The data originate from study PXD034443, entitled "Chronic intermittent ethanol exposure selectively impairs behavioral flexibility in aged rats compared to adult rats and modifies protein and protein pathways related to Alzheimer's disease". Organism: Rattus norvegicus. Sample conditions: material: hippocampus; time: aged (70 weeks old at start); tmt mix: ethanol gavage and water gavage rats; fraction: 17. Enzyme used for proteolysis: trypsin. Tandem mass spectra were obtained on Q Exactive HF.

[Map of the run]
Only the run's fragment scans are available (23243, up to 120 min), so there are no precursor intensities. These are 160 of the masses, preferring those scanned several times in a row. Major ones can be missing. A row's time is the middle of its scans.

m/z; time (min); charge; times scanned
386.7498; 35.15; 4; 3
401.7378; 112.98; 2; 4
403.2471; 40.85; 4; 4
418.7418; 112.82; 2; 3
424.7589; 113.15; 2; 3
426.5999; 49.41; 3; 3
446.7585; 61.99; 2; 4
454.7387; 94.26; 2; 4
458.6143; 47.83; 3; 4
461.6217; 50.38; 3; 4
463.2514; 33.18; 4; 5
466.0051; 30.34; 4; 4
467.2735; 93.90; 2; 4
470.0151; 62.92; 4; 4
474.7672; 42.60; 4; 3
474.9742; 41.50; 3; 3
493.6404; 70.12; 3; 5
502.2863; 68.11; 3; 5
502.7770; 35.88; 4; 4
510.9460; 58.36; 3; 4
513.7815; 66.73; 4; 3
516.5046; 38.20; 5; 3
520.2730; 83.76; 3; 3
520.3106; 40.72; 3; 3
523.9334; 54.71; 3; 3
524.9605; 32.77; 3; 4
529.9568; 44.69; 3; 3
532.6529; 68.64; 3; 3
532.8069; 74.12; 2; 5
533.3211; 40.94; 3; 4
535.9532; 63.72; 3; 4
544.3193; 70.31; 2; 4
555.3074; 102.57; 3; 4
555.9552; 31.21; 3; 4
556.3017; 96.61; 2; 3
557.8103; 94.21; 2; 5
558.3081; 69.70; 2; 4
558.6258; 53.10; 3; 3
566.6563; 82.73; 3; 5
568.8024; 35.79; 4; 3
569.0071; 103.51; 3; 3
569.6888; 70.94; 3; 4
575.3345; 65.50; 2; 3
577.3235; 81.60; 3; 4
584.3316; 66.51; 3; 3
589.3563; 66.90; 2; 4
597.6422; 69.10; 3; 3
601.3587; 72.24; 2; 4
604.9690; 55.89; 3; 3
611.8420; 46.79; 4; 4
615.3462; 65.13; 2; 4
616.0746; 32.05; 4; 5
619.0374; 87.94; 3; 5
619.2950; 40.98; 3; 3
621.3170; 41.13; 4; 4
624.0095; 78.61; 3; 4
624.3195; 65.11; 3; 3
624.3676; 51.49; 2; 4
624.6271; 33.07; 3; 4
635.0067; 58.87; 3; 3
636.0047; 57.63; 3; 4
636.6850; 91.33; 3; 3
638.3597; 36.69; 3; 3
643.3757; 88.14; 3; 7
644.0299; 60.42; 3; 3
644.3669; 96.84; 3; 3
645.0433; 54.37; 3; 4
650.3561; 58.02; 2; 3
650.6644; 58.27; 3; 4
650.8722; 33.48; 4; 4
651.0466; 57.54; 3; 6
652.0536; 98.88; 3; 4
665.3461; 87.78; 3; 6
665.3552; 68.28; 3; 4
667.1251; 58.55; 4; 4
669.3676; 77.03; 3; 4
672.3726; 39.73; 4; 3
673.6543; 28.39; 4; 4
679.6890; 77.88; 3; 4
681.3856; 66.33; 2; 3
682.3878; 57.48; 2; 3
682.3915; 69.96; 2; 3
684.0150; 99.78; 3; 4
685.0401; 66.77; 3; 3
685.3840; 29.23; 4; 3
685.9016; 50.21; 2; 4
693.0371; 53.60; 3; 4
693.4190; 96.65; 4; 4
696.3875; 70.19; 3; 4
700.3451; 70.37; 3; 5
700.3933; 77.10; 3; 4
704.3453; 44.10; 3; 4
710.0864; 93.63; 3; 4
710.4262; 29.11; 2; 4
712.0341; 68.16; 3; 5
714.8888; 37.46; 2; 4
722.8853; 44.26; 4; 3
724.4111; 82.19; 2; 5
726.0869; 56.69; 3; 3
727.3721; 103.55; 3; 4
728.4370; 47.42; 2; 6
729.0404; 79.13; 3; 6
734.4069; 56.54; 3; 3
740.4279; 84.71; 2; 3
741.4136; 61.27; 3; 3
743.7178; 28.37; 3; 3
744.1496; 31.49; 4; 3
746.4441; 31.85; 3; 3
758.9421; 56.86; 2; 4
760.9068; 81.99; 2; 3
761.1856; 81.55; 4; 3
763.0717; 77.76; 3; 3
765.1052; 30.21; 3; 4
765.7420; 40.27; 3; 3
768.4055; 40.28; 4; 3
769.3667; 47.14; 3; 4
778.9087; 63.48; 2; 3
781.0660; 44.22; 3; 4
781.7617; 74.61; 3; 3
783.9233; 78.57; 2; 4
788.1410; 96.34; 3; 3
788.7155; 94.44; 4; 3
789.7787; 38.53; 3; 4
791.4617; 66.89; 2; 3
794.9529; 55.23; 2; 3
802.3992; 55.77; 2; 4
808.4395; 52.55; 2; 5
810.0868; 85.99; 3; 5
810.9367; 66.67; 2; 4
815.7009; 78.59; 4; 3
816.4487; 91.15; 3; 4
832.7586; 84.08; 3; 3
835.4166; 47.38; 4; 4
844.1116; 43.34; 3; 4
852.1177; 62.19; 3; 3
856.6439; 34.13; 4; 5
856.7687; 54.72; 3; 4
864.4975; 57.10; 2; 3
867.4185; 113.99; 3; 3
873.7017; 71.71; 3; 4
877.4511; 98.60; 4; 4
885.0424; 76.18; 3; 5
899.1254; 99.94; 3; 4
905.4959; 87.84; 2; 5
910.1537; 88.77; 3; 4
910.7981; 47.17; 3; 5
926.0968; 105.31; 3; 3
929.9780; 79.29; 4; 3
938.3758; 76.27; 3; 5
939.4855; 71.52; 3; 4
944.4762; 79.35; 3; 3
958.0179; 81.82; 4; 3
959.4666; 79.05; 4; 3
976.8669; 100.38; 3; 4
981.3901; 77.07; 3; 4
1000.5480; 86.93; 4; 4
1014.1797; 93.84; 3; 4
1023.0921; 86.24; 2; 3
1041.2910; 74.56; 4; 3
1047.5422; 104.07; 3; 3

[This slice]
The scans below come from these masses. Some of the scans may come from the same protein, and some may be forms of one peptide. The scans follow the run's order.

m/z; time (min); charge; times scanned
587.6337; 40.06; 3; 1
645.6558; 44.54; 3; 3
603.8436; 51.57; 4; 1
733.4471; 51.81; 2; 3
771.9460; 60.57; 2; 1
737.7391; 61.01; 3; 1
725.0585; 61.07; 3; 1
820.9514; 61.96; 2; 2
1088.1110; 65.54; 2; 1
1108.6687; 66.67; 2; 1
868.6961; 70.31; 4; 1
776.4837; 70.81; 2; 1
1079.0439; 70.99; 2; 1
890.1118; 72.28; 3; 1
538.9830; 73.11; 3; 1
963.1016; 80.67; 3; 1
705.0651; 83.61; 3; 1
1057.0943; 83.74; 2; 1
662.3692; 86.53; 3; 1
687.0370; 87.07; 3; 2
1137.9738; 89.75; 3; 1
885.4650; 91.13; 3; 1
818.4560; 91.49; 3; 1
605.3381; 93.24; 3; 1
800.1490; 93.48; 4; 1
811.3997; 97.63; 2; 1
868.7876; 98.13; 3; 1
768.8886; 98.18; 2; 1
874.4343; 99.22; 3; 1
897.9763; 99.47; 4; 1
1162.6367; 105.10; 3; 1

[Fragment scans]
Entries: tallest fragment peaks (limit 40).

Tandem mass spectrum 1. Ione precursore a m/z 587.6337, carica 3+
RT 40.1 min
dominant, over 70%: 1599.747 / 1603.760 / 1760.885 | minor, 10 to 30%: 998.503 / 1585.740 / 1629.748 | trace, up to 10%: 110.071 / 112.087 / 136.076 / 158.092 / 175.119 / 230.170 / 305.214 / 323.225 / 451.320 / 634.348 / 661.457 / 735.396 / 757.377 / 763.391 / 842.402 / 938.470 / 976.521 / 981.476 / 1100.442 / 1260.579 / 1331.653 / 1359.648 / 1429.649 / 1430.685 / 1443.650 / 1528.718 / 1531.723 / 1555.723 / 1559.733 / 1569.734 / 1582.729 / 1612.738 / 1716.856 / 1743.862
What it could be:
- (+304.21)-SQGGEPTYNVAVGR + a sodium ion in place of a proton (+21.982 Da) (site open) (prob. 0.40)
What each peak is: 112.087 imm(R-17) | 136.076 imm(Y) | 158.092 y1-17 | 175.119 y1 | 305.214 intact tag | 634.348 b4 | 976.521 y9 | 1260.579 b9 | 1331.653 a10 | 1359.648 b10 | 1430.685 b11 | 1760.885 parent

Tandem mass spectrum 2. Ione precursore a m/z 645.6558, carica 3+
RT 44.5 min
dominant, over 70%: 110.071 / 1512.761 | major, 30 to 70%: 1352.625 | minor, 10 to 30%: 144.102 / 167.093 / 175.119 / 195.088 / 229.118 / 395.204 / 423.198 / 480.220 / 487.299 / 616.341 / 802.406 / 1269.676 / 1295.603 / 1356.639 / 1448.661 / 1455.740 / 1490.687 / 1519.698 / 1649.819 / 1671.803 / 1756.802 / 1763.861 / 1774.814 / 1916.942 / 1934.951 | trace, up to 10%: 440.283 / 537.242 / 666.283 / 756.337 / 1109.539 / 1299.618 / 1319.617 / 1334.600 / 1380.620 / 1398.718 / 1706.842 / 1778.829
What it could be: unassigned

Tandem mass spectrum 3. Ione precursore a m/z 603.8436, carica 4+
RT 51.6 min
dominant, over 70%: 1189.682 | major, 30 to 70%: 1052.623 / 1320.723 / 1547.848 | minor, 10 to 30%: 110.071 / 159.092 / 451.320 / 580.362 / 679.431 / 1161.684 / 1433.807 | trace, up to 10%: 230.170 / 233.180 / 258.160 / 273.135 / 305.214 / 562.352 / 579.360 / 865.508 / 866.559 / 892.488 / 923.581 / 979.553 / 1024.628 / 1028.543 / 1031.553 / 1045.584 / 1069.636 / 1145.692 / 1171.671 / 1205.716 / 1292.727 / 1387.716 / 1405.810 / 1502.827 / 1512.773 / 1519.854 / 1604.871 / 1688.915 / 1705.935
What it could be:
- (+304.21)-K(+304.21)EGEHMINWVEK(+304.21) (prob. 0.99)
What each peak is: 110.071 imm(H) | 159.092 imm(W) | 305.214 intact tag | 451.320 y1 | 562.352 y2-18 | 580.362 y2 | 679.431 y3 | 865.508 y4 | 866.559 b2 | 923.581 b3 | 979.553 y5 | 1024.628 a4 | 1052.623 b4 | 1161.684 a5 | 1171.671 b5-18 | 1189.682 b5 | 1292.727 a6 | 1320.723 b6 | 1405.810 a7 | 1433.807 b7 | 1519.854 a8 | 1547.848 b8

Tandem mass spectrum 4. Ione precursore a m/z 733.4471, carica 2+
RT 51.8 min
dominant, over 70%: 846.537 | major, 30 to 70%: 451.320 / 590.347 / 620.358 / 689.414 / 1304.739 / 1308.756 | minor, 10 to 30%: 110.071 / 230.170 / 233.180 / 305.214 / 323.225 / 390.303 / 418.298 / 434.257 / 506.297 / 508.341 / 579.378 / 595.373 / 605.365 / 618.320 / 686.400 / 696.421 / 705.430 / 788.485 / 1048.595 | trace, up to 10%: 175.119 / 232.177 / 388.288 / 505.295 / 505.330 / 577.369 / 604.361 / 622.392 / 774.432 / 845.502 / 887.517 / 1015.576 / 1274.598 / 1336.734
What it could be:
- (+304.21)-ISDPGLQK(+304.21) (prob. 0.99)
What each peak is: 305.214 intact tag | 390.303 a1 | 418.298 b1 | 451.320 y1 | 505.330 b2 | 579.378 y2 | 620.358 b3 | 774.432 b5 | 846.537 y5 | 887.517 b6 | 1015.576 b7 | 1048.595 y7

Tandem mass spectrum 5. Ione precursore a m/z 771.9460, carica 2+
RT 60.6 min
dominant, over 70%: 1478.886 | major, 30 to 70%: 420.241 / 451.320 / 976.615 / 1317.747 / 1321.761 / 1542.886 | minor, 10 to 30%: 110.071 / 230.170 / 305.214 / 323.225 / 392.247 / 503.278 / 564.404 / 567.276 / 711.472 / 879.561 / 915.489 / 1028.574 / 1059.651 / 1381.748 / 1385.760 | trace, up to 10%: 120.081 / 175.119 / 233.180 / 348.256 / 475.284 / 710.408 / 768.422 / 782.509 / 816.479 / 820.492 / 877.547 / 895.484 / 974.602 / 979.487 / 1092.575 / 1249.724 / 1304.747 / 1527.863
What it could be:
- (+304.21)-DM(+15.99)PPAFIK(+304.21) (prob. 0.99)
What each peak is: 120.081 imm(F) | 305.214 intact tag | 392.247 a1 | 420.241 b1 | 451.320 y1 | 503.278 b2-64 | 564.404 y2 | 567.276 b2 | 711.472 y3 | 768.422 b5-64 | 782.509 y4 | 879.561 y5 | 915.489 b6-64 | 976.615 y6 | 979.487 b6 | 1028.574 b7-64 | 1059.651 y7-64 | 1092.575 b7 | 1542.886 parent

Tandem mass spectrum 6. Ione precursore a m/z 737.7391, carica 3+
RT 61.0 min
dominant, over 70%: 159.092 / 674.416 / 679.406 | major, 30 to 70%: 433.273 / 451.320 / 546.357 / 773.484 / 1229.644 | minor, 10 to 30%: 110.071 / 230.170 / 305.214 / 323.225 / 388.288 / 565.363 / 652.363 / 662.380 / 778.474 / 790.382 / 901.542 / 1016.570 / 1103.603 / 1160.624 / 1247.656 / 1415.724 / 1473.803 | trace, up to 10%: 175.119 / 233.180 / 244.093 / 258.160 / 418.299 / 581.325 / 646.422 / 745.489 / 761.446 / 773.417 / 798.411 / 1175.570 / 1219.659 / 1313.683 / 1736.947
What it could be:
- (+304.21)-QLQVQDSGSWVNNK(+304.21) (prob. 0.99)
What each peak is: 159.092 imm(W) | 244.093 QD internal | 305.214 intact tag | 433.273 b1 | 451.320 y1 | 546.357 b2 | 565.363 y2 | 646.422 a3 | 662.380 y3-17 | 674.416 b3 | 679.406 y3 | 745.489 a4 | 761.446 y4-17 | 773.484 b4 | 778.474 y4 | 901.542 b5 | 1016.570 b6 | 1103.603 b7 | 1160.624 b8 | 1219.659 a9 | 1229.644 b9-18 | 1247.656 b9 | 1415.724 b10-18

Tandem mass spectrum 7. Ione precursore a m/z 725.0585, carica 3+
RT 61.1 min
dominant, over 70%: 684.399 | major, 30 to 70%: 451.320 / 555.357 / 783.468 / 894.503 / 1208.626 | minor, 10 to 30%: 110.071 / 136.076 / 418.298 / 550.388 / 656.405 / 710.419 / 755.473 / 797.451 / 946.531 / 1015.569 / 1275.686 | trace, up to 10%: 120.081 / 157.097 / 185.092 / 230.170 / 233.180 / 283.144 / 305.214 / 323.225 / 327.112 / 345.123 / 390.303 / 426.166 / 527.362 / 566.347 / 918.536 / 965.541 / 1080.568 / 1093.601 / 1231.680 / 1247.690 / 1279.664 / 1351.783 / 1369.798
What it could be:
- (+304.21)-LHQ(+0.98)VYFDAPSC(+57.02)VK(+304.21) (prob. 0.99)
What each peak is: 110.071 imm(H) | 120.081 imm(F) | 136.076 imm(Y) | 157.097 PS-28 internal | 185.092 PS internal | 305.214 intact tag | 327.112 PSC(+57.02)-18 internal | 345.123 PSC(+57.02) internal | 390.303 a1 | 418.298 b1 | 426.166 YFD internal | 451.320 y1 | 527.362 a2 | 550.388 y2 | 555.357 b2 | 656.405 a3 | 684.399 b3 | 710.419 y3 | 755.473 a4 | 783.468 b4 | 797.451 y4 | 894.503 y5 | 918.536 a5 | 946.531 b5 | 965.541 y6 | 1080.568 y7 | 1093.601 b6 | 1208.626 b7 | 1279.664 b8

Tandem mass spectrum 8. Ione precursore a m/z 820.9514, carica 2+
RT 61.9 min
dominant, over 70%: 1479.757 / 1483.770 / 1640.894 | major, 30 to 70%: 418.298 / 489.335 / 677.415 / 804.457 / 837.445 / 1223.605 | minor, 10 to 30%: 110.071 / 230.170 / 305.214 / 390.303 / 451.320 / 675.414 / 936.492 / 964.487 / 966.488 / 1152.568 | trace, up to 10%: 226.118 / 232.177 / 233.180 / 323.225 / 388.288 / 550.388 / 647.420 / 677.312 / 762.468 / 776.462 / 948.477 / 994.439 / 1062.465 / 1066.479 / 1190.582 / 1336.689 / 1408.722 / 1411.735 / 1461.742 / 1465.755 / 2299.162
What it could be:
- (+304.21)-IAWEC(+57.02)PEK(+304.21) (prob. 0.99)
What each peak is: 305.214 intact tag | 390.303 a1 | 418.298 b1 | 451.320 y1 | 489.335 b2 | 647.420 a3 | 675.414 b3 | 677.415 y3 | 776.462 a4 | 804.457 b4 | 837.445 y4 | 936.492 a5 | 948.477 y5-18 | 964.487 b5 | 966.488 y5 | 1152.568 y6 | 1190.582 b7 | 1223.605 y7 | 1640.894 parent

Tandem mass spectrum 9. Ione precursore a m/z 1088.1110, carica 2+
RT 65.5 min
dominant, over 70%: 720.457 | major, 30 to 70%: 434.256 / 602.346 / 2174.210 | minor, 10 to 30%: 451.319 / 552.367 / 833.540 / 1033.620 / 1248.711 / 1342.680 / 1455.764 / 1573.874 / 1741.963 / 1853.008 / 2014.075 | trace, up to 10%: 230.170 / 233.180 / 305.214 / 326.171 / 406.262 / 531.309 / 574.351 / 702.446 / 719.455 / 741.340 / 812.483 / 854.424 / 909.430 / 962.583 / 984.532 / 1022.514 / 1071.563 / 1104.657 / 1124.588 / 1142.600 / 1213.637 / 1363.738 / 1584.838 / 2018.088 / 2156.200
What it could be:
- (+304.21)-EPAPLN(+0.98)GSAAELPATK(+304.21) (prob. 0.99)
What each peak is: 305.214 intact tag | 326.171 PLN(+0.98) internal | 406.262 a1 | 434.256 b1 | 451.319 y1 | 531.309 b2 | 552.367 y2 | 574.351 a3 | 602.346 b3 | 702.446 y4-18 | 720.457 y4 | 812.483 b5 | 833.540 y5 | 962.583 y6 | 984.532 b7 | 1033.620 y7 | 1071.563 b8 | 1104.657 y8 | 1124.588 b9-18 | 1142.600 b9 | 1213.637 b10 | 1248.711 y10 | 1342.680 b11 | 1363.738 y11 | 1455.764 b12 | 1573.874 y13 | 1741.963 y15

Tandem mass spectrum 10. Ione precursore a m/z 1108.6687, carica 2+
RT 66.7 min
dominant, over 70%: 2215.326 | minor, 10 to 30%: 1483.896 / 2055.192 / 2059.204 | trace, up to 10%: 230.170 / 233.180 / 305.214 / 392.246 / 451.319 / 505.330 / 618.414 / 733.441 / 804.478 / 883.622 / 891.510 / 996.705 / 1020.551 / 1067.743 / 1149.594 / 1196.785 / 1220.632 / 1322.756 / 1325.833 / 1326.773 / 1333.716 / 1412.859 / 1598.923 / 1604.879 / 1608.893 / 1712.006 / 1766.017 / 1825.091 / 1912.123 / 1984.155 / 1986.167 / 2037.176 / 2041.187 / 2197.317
What it could be:
- (+304.21)-SLLDASEEAIK(+304.21)K(+304.21) (prob. 0.99)
What each peak is: 305.214 intact tag | 392.246 b1 | 451.319 y1 | 505.330 b2 | 618.414 b3 | 733.441 b4 | 804.478 b5 | 883.622 y2 | 891.510 b6 | 996.705 y3 | 1020.551 b7 | 1067.743 y4 | 1149.594 b8 | 1196.785 y5 | 1220.632 b9 | 1325.833 y6 | 1333.716 b10 | 1412.859 y7 | 1483.896 y8 | 1598.923 y9 | 1712.006 y10 | 1766.017 b11 | 1825.091 y11

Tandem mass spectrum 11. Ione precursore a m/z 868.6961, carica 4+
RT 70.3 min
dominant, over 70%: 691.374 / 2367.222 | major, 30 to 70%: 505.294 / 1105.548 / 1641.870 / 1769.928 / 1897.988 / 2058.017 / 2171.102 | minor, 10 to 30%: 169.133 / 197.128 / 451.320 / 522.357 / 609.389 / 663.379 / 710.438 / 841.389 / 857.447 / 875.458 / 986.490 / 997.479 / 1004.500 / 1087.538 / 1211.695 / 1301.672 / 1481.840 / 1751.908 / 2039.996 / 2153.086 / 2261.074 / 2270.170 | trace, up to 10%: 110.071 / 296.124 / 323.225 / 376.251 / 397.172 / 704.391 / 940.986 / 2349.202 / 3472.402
What it could be:
- (+304.21)-AEWPSETPVLC(+57.02)QQC(+57.02)GGRPGVTFTSAK(+304.21) (prob. 0.99)
What each peak is: 169.133 PV-28 internal | 197.128 PV internal | 376.251 b1 | 451.320 y1 | 505.294 b2 | 522.357 y2 | 609.389 y3 | 663.379 a3 | 691.374 b3 | 710.438 y4 | 857.447 b5-18 | 875.458 b5 | 940.986 y15-17^2 | 986.490 b6-18 | 1004.500 b6 | 1087.538 b7-18 | 1105.548 b7 | 1211.695 y9 | 1301.672 b9 | 1481.840 y12 | 1641.870 y13 | 1751.908 y14-18 | 1769.928 y14 | 1897.988 y15 | 2039.996 y16-18 | 2058.017 y16 | 2153.086 y17-18 | 2171.102 y17 | 2261.074 b17 | 2270.170 y18 | 2349.202 y19-18 | 2367.222 y19

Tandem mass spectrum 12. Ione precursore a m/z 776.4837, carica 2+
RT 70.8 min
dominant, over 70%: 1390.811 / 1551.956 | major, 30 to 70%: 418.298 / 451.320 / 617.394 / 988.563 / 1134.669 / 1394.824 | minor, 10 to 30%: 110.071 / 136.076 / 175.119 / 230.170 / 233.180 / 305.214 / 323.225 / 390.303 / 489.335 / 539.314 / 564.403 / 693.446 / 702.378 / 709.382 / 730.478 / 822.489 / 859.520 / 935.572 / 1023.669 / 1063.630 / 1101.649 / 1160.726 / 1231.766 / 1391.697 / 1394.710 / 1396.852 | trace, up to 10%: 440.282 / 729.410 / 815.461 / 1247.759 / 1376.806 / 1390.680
What it could be:
- (+304.21)-IAQLEEIK(+304.21) (prob. 0.99)
What each peak is: 305.214 intact tag | 390.303 a1 | 418.298 b1 | 451.320 y1 | 489.335 b2 | 564.403 y2 | 617.394 b3 | 693.446 y3 | 730.478 b4 | 822.489 y4 | 859.520 b5 | 935.572 y5 | 988.563 b6 | 1063.630 y6 | 1101.649 b7 | 1134.669 y7 | 1551.956 parent

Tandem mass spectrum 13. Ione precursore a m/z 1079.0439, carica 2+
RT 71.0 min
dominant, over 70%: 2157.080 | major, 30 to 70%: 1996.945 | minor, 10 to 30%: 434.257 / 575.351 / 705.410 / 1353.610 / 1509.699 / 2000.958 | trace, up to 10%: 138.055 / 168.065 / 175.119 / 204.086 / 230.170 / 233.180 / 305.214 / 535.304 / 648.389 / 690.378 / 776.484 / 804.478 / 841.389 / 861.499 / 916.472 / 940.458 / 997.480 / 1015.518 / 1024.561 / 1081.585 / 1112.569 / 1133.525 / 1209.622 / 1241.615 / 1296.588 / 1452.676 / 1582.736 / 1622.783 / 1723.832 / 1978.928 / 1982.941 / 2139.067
What it could be:
- (+304.21)-ETLGVGYGC(+57.02)PEDSLISR (prob. 0.99)
What each peak is: 175.119 y1 | 305.214 intact tag | 434.257 b1 | 535.304 b2 | 575.351 y5 | 648.389 b3 | 690.378 y6 | 705.410 b4 | 776.484 a5 | 804.478 b5 | 861.499 b6 | 916.472 y8 | 1024.561 b7 | 1081.585 b8 | 1133.525 y10 | 1241.615 b9 | 1296.588 y11 | 1353.610 y12 | 1452.676 y13 | 1509.699 y14 | 1582.736 b12 | 1622.783 y15 | 1723.832 y16 | 2157.080 parent

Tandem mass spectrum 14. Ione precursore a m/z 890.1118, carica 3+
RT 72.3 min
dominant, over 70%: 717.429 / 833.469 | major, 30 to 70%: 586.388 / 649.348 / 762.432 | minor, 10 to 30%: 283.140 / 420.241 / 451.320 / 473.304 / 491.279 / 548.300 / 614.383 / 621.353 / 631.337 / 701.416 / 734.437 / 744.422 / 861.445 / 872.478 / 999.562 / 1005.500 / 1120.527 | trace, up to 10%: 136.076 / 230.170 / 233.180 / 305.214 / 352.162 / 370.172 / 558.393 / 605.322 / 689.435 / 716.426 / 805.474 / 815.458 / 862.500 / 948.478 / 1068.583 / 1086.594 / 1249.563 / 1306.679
What it could be:
- (+304.21)-PAIMPGQSYGLEDGSC(+57.02)SYK(+304.21) (prob. 0.99)
What each peak is: 136.076 imm(Y) | 283.140 PGQ internal | 305.214 intact tag | 370.172 PGQS internal | 451.320 y1 | 473.304 b2 | 558.393 a3 | 586.388 b3 | 614.383 y2 | 689.435 a4 | 701.416 y3 | 717.429 b4 | 861.445 y4 | 948.478 y5 | 999.562 b7 | 1005.500 y6 | 1068.583 b8-18 | 1086.594 b8 | 1120.527 y7 | 1249.563 y8 | 1306.679 b10

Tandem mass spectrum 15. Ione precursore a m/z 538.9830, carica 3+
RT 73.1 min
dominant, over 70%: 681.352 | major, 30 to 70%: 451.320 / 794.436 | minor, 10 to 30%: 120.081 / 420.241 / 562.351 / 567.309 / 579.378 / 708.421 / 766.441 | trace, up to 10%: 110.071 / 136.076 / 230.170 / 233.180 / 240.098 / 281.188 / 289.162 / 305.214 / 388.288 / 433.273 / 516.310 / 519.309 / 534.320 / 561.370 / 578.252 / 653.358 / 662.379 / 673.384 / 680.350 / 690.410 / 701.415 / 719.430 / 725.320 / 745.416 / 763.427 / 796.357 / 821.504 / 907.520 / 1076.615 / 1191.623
What it could be:
- (+304.21)-DFNLLEQK(+304.21) (prob. 0.99)
What each peak is: 120.081 imm(F) | 305.214 intact tag | 420.241 b1 | 451.320 y1 | 516.310 y6-17^2 | 561.370 y2-18 | 562.351 y2-17 | 567.309 b2 | 579.378 y2 | 653.358 a3 | 681.352 b3 | 690.410 y3-18 | 708.421 y3 | 766.441 a4 | 794.436 b4 | 821.504 y4 | 907.520 b5

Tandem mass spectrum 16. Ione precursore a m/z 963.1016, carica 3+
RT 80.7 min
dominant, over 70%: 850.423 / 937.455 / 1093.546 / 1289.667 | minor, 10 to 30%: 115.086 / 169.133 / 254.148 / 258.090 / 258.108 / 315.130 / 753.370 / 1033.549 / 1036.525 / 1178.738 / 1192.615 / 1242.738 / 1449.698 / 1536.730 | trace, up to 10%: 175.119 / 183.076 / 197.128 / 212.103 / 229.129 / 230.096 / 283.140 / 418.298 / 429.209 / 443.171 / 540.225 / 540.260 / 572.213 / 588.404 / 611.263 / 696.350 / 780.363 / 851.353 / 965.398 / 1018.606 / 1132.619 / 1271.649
What it could be:
- (+42.01)-SAGGPC(+57.02)PAGAGSGPGGASC(+57.02)PVGVSPGGVSMFR (prob. 0.90)
What each peak is: 169.133 PV-28 internal | 175.119 y1 | 183.076 b2-18 | 197.128 PV internal | 212.103 GGP internal | 230.096 PC(+57.02)-28 internal | 254.148 PVG internal | 258.090 PC(+57.02) internal | 258.108 b3 | 283.140 AGGP internal | 315.130 b4 | 540.260 y4 | 572.213 b6 | 696.350 y6 | 753.370 y7 | 850.423 y8 | 937.455 y9 | 1036.525 y10 | 1093.546 y11 | 1192.615 y12 | 1271.649 y13-18 | 1289.667 y13 | 1449.698 y14 | 1536.730 y15

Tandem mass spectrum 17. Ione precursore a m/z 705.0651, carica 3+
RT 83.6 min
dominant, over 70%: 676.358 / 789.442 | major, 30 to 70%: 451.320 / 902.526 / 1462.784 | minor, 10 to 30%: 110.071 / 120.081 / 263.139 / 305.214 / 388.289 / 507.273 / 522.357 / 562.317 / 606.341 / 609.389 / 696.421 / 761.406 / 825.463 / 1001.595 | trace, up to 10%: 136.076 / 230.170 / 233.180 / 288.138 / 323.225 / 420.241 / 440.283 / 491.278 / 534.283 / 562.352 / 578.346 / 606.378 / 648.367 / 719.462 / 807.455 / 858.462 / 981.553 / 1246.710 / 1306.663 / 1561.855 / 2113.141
What it could be:
- (+304.21)-DAANILVMGVESSAK(+304.21) (prob. 0.99)
What each peak is: 288.138 VMG internal | 305.214 intact tag | 420.241 b1 | 440.283 NILV internal | 451.320 y1 | 491.278 b2 | 522.357 y2 | 562.317 b3 | 609.389 y3 | 648.367 a4 | 676.358 b4 | 696.421 y4 | 789.442 b5 | 807.455 y5-18 | 825.463 y5 | 902.526 b6 | 981.553 y7 | 1001.595 b7

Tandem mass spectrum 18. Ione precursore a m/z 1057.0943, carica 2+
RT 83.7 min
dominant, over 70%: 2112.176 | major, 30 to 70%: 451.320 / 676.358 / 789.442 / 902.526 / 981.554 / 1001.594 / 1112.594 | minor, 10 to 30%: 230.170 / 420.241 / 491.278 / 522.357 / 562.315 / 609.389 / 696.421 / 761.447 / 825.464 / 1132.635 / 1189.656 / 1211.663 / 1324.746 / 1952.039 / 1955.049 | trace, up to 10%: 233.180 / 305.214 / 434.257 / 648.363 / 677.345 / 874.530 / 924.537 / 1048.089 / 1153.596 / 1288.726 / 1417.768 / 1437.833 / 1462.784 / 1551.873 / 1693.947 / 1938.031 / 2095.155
The same neutral mass as scan 17, in a different charge state and at about the same time. The peaks in common include scan 17's b6, b7, y1, y2, y3, y4, y5 and y7.
What it could be:
- (+304.21)-DAANILVMGVESSAK(+304.21) (prob. 0.99)
What each peak is: 305.214 intact tag | 420.241 b1 | 451.320 y1 | 491.278 b2 | 522.357 y2 | 562.315 b3 | 609.389 y3 | 648.363 a4 | 676.358 b4 | 696.421 y4 | 761.447 a5 | 789.442 b5 | 825.464 y5 | 874.530 a6 | 902.526 b6 | 924.537 y6 | 981.554 y7 | 1001.594 b7 | 1048.089 parent-18^2 | 1112.594 y8 | 1132.635 b8 | 1189.656 b9 | 1211.663 y9 | 1288.726 b10 | 1324.746 y10 | 1417.768 b11 | 1437.833 y11 | 1551.873 y12 | 1693.947 y14

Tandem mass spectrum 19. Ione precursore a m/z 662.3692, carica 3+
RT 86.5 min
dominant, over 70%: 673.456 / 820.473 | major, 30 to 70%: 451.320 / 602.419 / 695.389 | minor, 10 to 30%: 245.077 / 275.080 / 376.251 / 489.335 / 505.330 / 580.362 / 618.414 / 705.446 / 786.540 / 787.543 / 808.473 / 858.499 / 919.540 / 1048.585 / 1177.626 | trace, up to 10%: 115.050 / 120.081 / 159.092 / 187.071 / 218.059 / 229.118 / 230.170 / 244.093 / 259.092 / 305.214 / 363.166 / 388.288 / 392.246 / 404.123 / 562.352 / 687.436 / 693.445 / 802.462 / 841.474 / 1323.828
What it could be:
- (+304.21)-SLLSDVEELDEK(+304.21) (prob. 0.99)
What each peak is: 229.118 VE internal | 245.077 DE internal | 259.092 EE internal | 305.214 intact tag | 392.246 b1 | 451.320 y1 | 505.330 b2 | 562.352 y2-18 | 580.362 y2 | 618.414 b3 | 687.436 b4-18 | 695.389 y3 | 705.446 b4 | 802.462 b5-18 | 808.473 y4 | 820.473 b5 | 919.540 b6 | 1048.585 b7 | 1177.626 b8

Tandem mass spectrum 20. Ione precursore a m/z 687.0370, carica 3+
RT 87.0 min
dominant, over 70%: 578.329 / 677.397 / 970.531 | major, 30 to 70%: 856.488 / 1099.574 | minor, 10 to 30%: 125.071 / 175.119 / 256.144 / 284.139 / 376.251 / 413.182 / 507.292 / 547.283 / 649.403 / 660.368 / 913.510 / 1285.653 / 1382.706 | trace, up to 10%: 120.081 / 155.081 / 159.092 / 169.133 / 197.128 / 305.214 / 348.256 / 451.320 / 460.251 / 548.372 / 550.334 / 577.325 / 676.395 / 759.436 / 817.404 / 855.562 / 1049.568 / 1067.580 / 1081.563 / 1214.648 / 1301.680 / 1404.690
What it could be:
- (+304.21)-AMAVPWEGGPVLSAVDR (prob. 0.99)
What each peak is: 155.081 GP internal | 159.092 imm(W) | 169.133 VP-28 internal | 175.119 y1 | 197.128 VP internal | 256.144 PW-28 internal | 284.139 PW internal | 305.214 intact tag | 348.256 a1 | 376.251 b1 | 413.182 PWE internal | 460.251 y4 | 507.292 b2 | 547.283 y5 | 550.334 a3 | 578.329 b3 | 649.403 a4 | 660.368 y6 | 677.397 b4 | 759.436 y7 | 856.488 y8 | 913.510 y9 | 970.531 y10 | 1081.563 y11-18 | 1099.574 y11 | 1285.653 y12 | 1382.706 y13

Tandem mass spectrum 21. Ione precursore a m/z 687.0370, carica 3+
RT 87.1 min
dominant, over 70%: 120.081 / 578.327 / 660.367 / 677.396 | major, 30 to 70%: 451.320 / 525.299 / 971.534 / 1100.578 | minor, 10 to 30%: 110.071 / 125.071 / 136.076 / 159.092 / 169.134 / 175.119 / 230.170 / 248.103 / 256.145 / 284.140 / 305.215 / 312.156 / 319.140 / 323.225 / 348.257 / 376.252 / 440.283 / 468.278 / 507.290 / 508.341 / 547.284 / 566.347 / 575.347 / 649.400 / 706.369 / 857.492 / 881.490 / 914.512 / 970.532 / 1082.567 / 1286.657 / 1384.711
Same precursor as scan 20 and at about the same time. The peaks in common include that scan's b1, b2, b3, b4, y1, y5, y6 and y10.
What it could be:
- (+304.21)-AMAVPWEGGPVLSAVDR (prob. 0.99)
What each peak is: 159.092 imm(W) | 175.119 y1 | 305.215 intact tag | 348.257 a1 | 376.252 b1 | 468.278 PVLSA internal | 507.290 b2 | 547.284 y5 | 578.327 b3 | 649.400 a4 | 660.367 y6 | 677.396 b4 | 970.532 y10

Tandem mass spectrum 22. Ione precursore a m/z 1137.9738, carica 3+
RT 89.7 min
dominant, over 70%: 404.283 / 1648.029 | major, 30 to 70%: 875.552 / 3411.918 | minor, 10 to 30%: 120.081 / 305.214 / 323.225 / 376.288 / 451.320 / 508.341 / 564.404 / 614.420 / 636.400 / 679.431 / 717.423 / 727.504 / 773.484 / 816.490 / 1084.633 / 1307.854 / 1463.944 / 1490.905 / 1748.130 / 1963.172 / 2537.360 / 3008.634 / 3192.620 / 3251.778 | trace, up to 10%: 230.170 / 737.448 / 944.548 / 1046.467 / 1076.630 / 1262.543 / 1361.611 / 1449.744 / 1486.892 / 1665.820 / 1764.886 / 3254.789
What it could be:
- (+304.21)-VPLLFSDEEDSEVPSGVK(+304.21)PVDLK(+304.21) (prob. 0.99)
What each peak is: 120.081 imm(F) | 305.214 intact tag | 376.288 a1 | 404.283 b1 | 451.320 y1 | 564.404 y2 | 614.420 b3 | 679.431 y3 | 727.504 b4 | 773.484 PSGVK(+304.21) internal | 875.552 y5 | 1076.630 b7 | 1307.854 y6 | 1449.744 b10 | 1463.944 y8 | 1648.029 y10 | 1665.820 b12 | 1764.886 b13 | 1963.172 y13 | 2537.360 b18 | 3008.634 y22 | 3411.918 parent

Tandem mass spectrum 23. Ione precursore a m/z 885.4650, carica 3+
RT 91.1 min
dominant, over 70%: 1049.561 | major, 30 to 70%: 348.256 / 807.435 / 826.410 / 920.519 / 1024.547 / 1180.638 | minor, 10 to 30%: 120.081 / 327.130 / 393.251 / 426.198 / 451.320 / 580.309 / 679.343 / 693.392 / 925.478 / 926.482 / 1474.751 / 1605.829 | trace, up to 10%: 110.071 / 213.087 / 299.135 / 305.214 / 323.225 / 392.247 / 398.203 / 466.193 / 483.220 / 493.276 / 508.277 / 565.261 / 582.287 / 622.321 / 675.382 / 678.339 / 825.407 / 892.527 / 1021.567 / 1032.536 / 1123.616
What it could be: unknown

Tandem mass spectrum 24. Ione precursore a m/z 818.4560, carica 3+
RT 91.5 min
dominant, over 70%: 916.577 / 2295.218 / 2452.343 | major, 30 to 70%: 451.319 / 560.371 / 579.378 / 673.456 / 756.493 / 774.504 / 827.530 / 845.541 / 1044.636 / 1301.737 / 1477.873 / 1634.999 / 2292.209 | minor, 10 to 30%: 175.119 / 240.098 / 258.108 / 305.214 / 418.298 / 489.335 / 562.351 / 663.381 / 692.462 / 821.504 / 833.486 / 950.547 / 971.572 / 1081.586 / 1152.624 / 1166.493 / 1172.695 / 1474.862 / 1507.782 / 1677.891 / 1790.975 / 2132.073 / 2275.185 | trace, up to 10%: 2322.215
What it could be:
- (+304.21)-LAALTAAQQEAMEELQK(+304.21) (prob. 0.99)
What each peak is: 240.098 QE-18 internal | 258.108 QE internal | 305.214 intact tag | 418.298 b1 | 451.319 y1 | 489.335 b2 | 560.371 b3 | 562.351 y2-17 | 579.378 y2 | 673.456 b4 | 692.462 y3 | 756.493 b5-18 | 774.504 b5 | 821.504 y4 | 827.530 b6-18 | 845.541 b6 | 916.577 b7 | 950.547 y5 | 1044.636 b8 | 1081.586 y6 | 1152.624 y7 | 1172.695 b9 | 1301.737 b10

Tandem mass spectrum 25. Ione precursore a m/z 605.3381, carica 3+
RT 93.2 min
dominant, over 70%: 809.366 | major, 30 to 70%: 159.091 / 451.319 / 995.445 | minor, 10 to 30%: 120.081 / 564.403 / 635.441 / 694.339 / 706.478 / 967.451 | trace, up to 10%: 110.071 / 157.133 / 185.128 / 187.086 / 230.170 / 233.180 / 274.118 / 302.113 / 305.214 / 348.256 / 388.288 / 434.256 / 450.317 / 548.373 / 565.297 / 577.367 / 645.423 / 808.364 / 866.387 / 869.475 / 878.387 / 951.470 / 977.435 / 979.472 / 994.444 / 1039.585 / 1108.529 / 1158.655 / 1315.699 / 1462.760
What it could be:
- (+304.21)-EMEDWIAALK(+304.21) (prob. 0.99)
What each peak is: 157.133 IA-28 internal | 159.091 imm(W) | 185.128 IA internal | 274.118 DW-28 internal | 302.113 DW internal | 305.214 intact tag | 434.256 b1 | 451.319 y1 | 564.403 y2 | 565.297 b2 | 635.441 y3 | 694.339 b3 | 706.478 y4 | 809.366 b4 | 967.451 a5 | 977.435 b5-18 | 995.445 b5 | 1108.529 b6

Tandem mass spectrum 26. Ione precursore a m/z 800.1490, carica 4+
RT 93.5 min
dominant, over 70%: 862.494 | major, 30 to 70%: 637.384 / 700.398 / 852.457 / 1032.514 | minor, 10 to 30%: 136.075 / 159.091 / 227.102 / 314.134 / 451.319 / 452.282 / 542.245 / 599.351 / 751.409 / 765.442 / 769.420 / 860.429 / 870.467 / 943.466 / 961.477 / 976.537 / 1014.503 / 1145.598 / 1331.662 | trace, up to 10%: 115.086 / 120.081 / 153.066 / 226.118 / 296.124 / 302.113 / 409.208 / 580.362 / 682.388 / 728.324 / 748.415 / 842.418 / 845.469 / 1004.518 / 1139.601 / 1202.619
What it could be:
- (+304.21)-FFTC(+57.02)TAIGEPESIDWYNPQGEK(+304.21) (prob. 0.99)
What each peak is: 120.081 imm(F) | 136.075 imm(Y) | 159.091 imm(W) | 226.118 PQ internal | 227.102 EP internal | 296.124 PES-18 internal | 302.113 DW internal | 314.134 PES internal | 451.319 y1 | 452.282 b1 | 542.245 PESID internal | 580.362 y2 | 599.351 b2 | 637.384 y3 | 682.388 b3-18 | 700.398 b3 | 728.324 PESIDW internal | 748.415 y4-17 | 765.442 y4 | 842.418 b4-18 | 845.469 y5-17 | 860.429 b4 | 862.494 y5 | 943.466 b5-18 | 961.477 b5 | 976.537 y6 | 1004.518 a6 | 1014.503 b6-18 | 1032.514 b6 | 1139.601 y7 | 1145.598 b7 | 1202.619 b8 | 1331.662 b9

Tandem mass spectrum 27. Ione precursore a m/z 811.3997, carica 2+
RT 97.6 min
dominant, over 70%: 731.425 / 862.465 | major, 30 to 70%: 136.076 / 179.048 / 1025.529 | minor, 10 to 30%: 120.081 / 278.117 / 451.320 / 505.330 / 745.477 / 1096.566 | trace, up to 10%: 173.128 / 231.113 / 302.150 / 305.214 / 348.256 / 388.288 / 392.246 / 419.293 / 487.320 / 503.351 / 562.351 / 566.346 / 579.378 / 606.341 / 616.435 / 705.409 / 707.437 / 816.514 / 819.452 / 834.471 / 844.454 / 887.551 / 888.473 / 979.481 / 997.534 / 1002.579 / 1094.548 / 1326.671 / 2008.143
What it could be:
- (+304.21)-SLPEMYAFTVC(+57.02) (prob. 0.99)
What each peak is: 120.081 imm(F) | 136.076 imm(Y) | 179.048 y1 | 278.117 y2 | 305.214 intact tag | 392.246 b1 | 487.320 b2-18 | 505.330 b2 | 731.425 b4 | 834.471 a5 | 844.454 b5-18 | 862.465 b5 | 997.534 a6 | 1025.529 b6 | 1096.566 b7 | 1326.671 b9-18

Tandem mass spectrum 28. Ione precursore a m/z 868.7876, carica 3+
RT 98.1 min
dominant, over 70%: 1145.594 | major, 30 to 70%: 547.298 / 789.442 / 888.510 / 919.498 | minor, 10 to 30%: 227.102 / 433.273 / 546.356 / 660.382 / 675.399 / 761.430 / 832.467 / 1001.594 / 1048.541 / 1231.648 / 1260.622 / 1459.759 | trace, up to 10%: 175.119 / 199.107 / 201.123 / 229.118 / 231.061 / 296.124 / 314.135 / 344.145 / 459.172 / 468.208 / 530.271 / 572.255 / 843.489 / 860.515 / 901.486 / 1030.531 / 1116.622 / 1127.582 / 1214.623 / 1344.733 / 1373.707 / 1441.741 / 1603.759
What it could be:
- (+304.21)-QLENVLDDLDPESATLPAGFR (prob. 0.99)
What each peak is: 175.119 y1 | 199.107 PE-28 internal | 201.123 LD-28 internal | 227.102 PE internal | 229.118 LD internal | 231.061 DD internal | 296.124 PES-18 internal | 314.135 PES internal | 344.145 LDD internal | 433.273 b1 | 459.172 DDLD internal | 530.271 y5-17 | 546.356 b2 | 547.298 y5 | 660.382 y6 | 675.399 b3 | 761.430 y7 | 789.442 b4 | 832.467 y8 | 860.515 a5 | 888.510 b5 | 901.486 y9-18 | 919.498 y9 | 1001.594 b6 | 1030.531 y10-18 | 1048.541 y10 | 1116.622 b7 | 1127.582 y11-18 | 1145.594 y11 | 1214.623 b8-17 | 1231.648 b8 | 1260.622 y12 | 1344.733 b9 | 1373.707 y13 | 1441.741 b10-18 | 1459.759 b10 | 1603.759 y15

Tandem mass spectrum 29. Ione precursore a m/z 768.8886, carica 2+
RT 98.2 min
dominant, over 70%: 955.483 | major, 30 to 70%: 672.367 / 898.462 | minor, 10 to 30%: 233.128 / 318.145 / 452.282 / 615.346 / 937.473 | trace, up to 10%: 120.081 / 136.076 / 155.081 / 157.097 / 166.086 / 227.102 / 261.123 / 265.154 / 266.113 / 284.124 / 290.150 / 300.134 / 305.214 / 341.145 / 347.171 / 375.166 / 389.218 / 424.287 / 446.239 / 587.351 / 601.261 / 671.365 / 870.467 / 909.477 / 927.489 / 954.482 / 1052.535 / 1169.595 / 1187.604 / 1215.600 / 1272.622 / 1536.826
What it could be:
- (+304.21)-FYGPEGPYGVF (prob. 0.99)
What each peak is: 120.081 imm(F) | 136.076 imm(Y) | 155.081 GP internal | 157.097 GV internal | 166.086 y1 | 227.102 PE internal | 233.128 PY-28 internal | 261.123 PY internal | 265.154 y2 | 266.113 GPE-18 internal | 284.124 GPE internal | 305.214 intact tag | 318.145 YGP internal | 341.145 GPEG internal | 375.166 GPYG internal | 424.287 a1 | 452.282 b1 | 587.351 a2 | 601.261 PEGPYG internal | 615.346 b2 | 672.367 b3 | 870.467 a5 | 898.462 b5 | 927.489 a6 | 937.473 b6-18 | 955.483 b6 | 1052.535 b7 | 1187.604 a8 | 1215.600 b8 | 1272.622 b9

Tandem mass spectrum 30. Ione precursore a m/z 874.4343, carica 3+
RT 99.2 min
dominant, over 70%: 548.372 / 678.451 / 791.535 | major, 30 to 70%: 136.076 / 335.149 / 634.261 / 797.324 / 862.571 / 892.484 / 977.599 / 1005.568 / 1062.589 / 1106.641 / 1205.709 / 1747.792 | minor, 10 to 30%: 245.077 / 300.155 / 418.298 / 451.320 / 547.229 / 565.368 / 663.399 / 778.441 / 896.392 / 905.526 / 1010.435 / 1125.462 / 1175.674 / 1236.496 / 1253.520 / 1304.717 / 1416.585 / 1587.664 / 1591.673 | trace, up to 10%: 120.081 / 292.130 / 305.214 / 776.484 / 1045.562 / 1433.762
What it could be:
- (+304.21)-LFLLADEVYQDNVYSPDC(+57.02)R (prob. 0.99)
What each peak is: 120.081 imm(F) | 136.076 imm(Y) | 245.077 DE internal | 292.130 YQ internal | 300.155 LAD internal | 305.214 intact tag | 335.149 y2 | 418.298 b1 | 547.229 y4 | 565.368 b2 | 634.261 y5 | 678.451 b3 | 791.535 b4 | 797.324 y6 | 862.571 b5 | 896.392 y7 | 977.599 b6 | 1010.435 y8 | 1106.641 b7 | 1125.462 y9 | 1205.709 b8 | 1236.496 y10-17 | 1253.520 y10 | 1416.585 y11

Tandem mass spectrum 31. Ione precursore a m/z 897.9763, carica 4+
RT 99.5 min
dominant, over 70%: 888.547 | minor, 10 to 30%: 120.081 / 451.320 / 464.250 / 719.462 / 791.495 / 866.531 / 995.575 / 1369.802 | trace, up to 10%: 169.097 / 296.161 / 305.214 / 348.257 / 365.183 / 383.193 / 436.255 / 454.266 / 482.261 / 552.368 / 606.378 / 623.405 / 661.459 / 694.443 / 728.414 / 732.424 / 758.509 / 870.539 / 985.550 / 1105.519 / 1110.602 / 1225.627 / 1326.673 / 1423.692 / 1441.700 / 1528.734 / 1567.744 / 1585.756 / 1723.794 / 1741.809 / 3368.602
What it could be:
- (+304.21)-TSLLFEDDTDSGSSLFSLPPTSVPPAATK(+304.21) (prob. 0.99)
What each peak is: 120.081 imm(F) | 169.097 PA internal | 296.161 PPT internal | 305.214 intact tag | 383.193 PPTS internal | 451.320 y1 | 482.261 PPTSV internal | 552.368 y2 | 606.378 b3 | 623.405 y3 | 694.443 y4 | 719.462 b4 | 791.495 y5 | 866.531 b5 | 870.539 y6-18 | 888.547 y6 | 995.575 b6 | 1110.602 b7 | 1225.627 b8 | 1326.673 b9 | 1369.802 y11 | 1423.692 b10-18 | 1441.700 b10 | 1528.734 b11 | 1567.744 b12-18 | 1585.756 b12 | 1741.809 b14-18

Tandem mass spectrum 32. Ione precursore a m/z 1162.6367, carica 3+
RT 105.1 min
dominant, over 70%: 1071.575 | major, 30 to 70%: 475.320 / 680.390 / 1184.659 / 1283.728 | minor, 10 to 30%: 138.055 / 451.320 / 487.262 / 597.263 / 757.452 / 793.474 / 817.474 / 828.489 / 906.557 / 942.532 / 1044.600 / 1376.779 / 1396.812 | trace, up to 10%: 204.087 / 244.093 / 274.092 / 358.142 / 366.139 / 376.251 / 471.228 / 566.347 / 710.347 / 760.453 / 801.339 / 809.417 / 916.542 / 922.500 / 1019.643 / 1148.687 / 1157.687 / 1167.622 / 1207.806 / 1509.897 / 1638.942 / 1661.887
What it could be:
- (+304.21)-AVPGQANELVLIEWGNNPMEILINDK(+304.21) (prob. 0.99)
What each peak is: 244.093 NE internal | 358.142 PME internal | 376.251 b1 | 451.320 y1 | 471.228 PMEI internal | 475.320 b2 | 487.262 MEIL internal | 566.347 y2 | 597.263 PGQANE internal | 680.390 y3 | 757.452 b5 | 793.474 y4 | 828.489 b6 | 906.557 y5 | 942.532 b7 | 1019.643 y6 | 1071.575 b8 | 1148.687 y7 | 1167.622 b9-17 | 1184.659 b9 | 1283.728 b10 | 1376.779 y9 | 1396.812 b11 | 1509.897 b12 | 1638.942 b13 | 1661.887 y12

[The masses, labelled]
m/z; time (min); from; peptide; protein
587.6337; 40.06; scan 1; (+304.21)-SQGGEPTYNVAVGR with a sodium ion in place of a proton (+21.982 Da) (unlocalised) (only a guess); Pfn2, if the peptide is right
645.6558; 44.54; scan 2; unlabelled; -
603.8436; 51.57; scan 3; (+304.21)-K(+304.21)EGEHMINWVEK(+304.21); Atp5pb
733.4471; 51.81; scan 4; (+304.21)-ISDPGLQK(+304.21); Vcl
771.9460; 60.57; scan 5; (+304.21)-DM(+15.99)PPAFIK(+304.21); Vcl
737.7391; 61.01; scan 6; (+304.21)-QLQVQDSGSWVNNK(+304.21); Scaper
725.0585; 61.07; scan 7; (+304.21)-LHQ(+0.98)VYFDAPSC(+57.02)VK(+304.21); Syp
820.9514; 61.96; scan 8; (+304.21)-IAWEC(+57.02)PEK(+304.21); Ube2o
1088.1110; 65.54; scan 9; (+304.21)-EPAPLN(+0.98)GSAAELPATK(+304.21); Palm
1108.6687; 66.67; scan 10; (+304.21)-SLLDASEEAIK(+304.21)K(+304.21); Vcl
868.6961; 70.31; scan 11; (+304.21)-AEWPSETPVLC(+57.02)QQC(+57.02)GGRPGVTFTSAK(+304.21); Ube2o
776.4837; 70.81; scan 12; (+304.21)-IAQLEEIK(+304.21); Atp5pb
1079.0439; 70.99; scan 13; (+304.21)-ETLGVGYGC(+57.02)PEDSLISR; Lama4
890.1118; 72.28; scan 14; (+304.21)-PAIMPGQSYGLEDGSC(+57.02)SYK(+304.21); Hnrnpl
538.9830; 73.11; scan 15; (+304.21)-DFNLLEQK(+304.21); Lama4
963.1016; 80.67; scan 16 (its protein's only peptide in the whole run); (+42.01)-SAGGPC(+57.02)PAGAGSGPGGASC(+57.02)PVGVSPGGVSMFR; Gopc (rests on one peptide)
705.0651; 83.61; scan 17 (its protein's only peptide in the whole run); (+304.21)-DAANILVMGVESSAK(+304.21); Rmnd1 (rests on one peptide)
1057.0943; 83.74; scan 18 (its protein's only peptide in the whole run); (+304.21)-DAANILVMGVESSAK(+304.21); Rmnd1 (rests on one peptide)
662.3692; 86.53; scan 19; (+304.21)-SLLSDVEELDEK(+304.21); Lama4
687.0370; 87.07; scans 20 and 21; (+304.21)-AMAVPWEGGPVLSAVDR; Washc2
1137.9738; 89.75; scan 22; (+304.21)-VPLLFSDEEDSEVPSGVK(+304.21)PVDLK(+304.21); Washc2
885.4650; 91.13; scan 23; unlabelled; -
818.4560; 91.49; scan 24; (+304.21)-LAALTAAQQEAMEELQK(+304.21); Scaper
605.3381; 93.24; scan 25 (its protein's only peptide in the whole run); (+304.21)-EMEDWIAALK(+304.21); Dgkd (rests on one peptide)
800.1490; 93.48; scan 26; (+304.21)-FFTC(+57.02)TAIGEPESIDWYNPQGEK(+304.21); Ncam2
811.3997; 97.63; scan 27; (+304.21)-SLPEMYAFTVC(+57.02); Nptx1
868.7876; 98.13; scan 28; (+304.21)-QLENVLDDLDPESATLPAGFR; Tmod2
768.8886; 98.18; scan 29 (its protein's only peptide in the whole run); (+304.21)-FYGPEGPYGVF; Pgrmc1 (rests on one peptide)
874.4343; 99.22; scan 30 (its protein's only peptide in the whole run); (+304.21)-LFLLADEVYQDNVYSPDC(+57.02)R; alanine transaminase (A6KDD8) (rests on one peptide)
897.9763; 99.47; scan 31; (+304.21)-TSLLFEDDTDSGSSLFSLPPTSVPPAATK(+304.21); Washc2
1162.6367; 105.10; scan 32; (+304.21)-AVPGQANELVLIEWGNNPMEILINDK(+304.21); Nptx1

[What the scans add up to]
- Scans 3 and 12: 2 peptides of ATP synthase peripheral stalk subunit b, mitochondrial (Atp5pb, P19511). These scans cover residues 132-139 and 210-221 of its 256 residues.
- Scans 4, 5 and 10: 3 peptides of Vinculin (Vcl, P85972). These scans cover residues 73-80, 721-732 and 808-815 of its 1066 residues.
- Scans 6 and 24: 2 peptides of S-phase cyclin A-associated protein in the ER (Scaper, A0ABK0M1U7). These scans cover residues 721-737 and 908-921 of its 1392 residues.
- Scans 8 and 11: 2 peptides of (E3-independent) E2 ubiquitin-conjugating enzyme (Ube2o, A0A8I6A0W6). These scans cover residues 364-371 and 900-925 of its 1291 residues.
- Scans 13, 15 and 19: 3 peptides of Laminin subunit alpha-4 (Lama4, F1LTF8). These scans cover residues 341-352 and 1206-1230 of its 1817 residues.
- Scans 20, 21, 22 and 31: 3 peptides of WASH complex subunit 2 (Washc2, Q80X08). These scans cover residues 680-708, 715-737 and 1085-1101 of its 1328 residues.
- Scans 27 and 32: 2 peptides of Neuronal pentraxin-1 (Nptx1, P47971). These scans cover residues 246-256 and 274-299 of its 432 residues.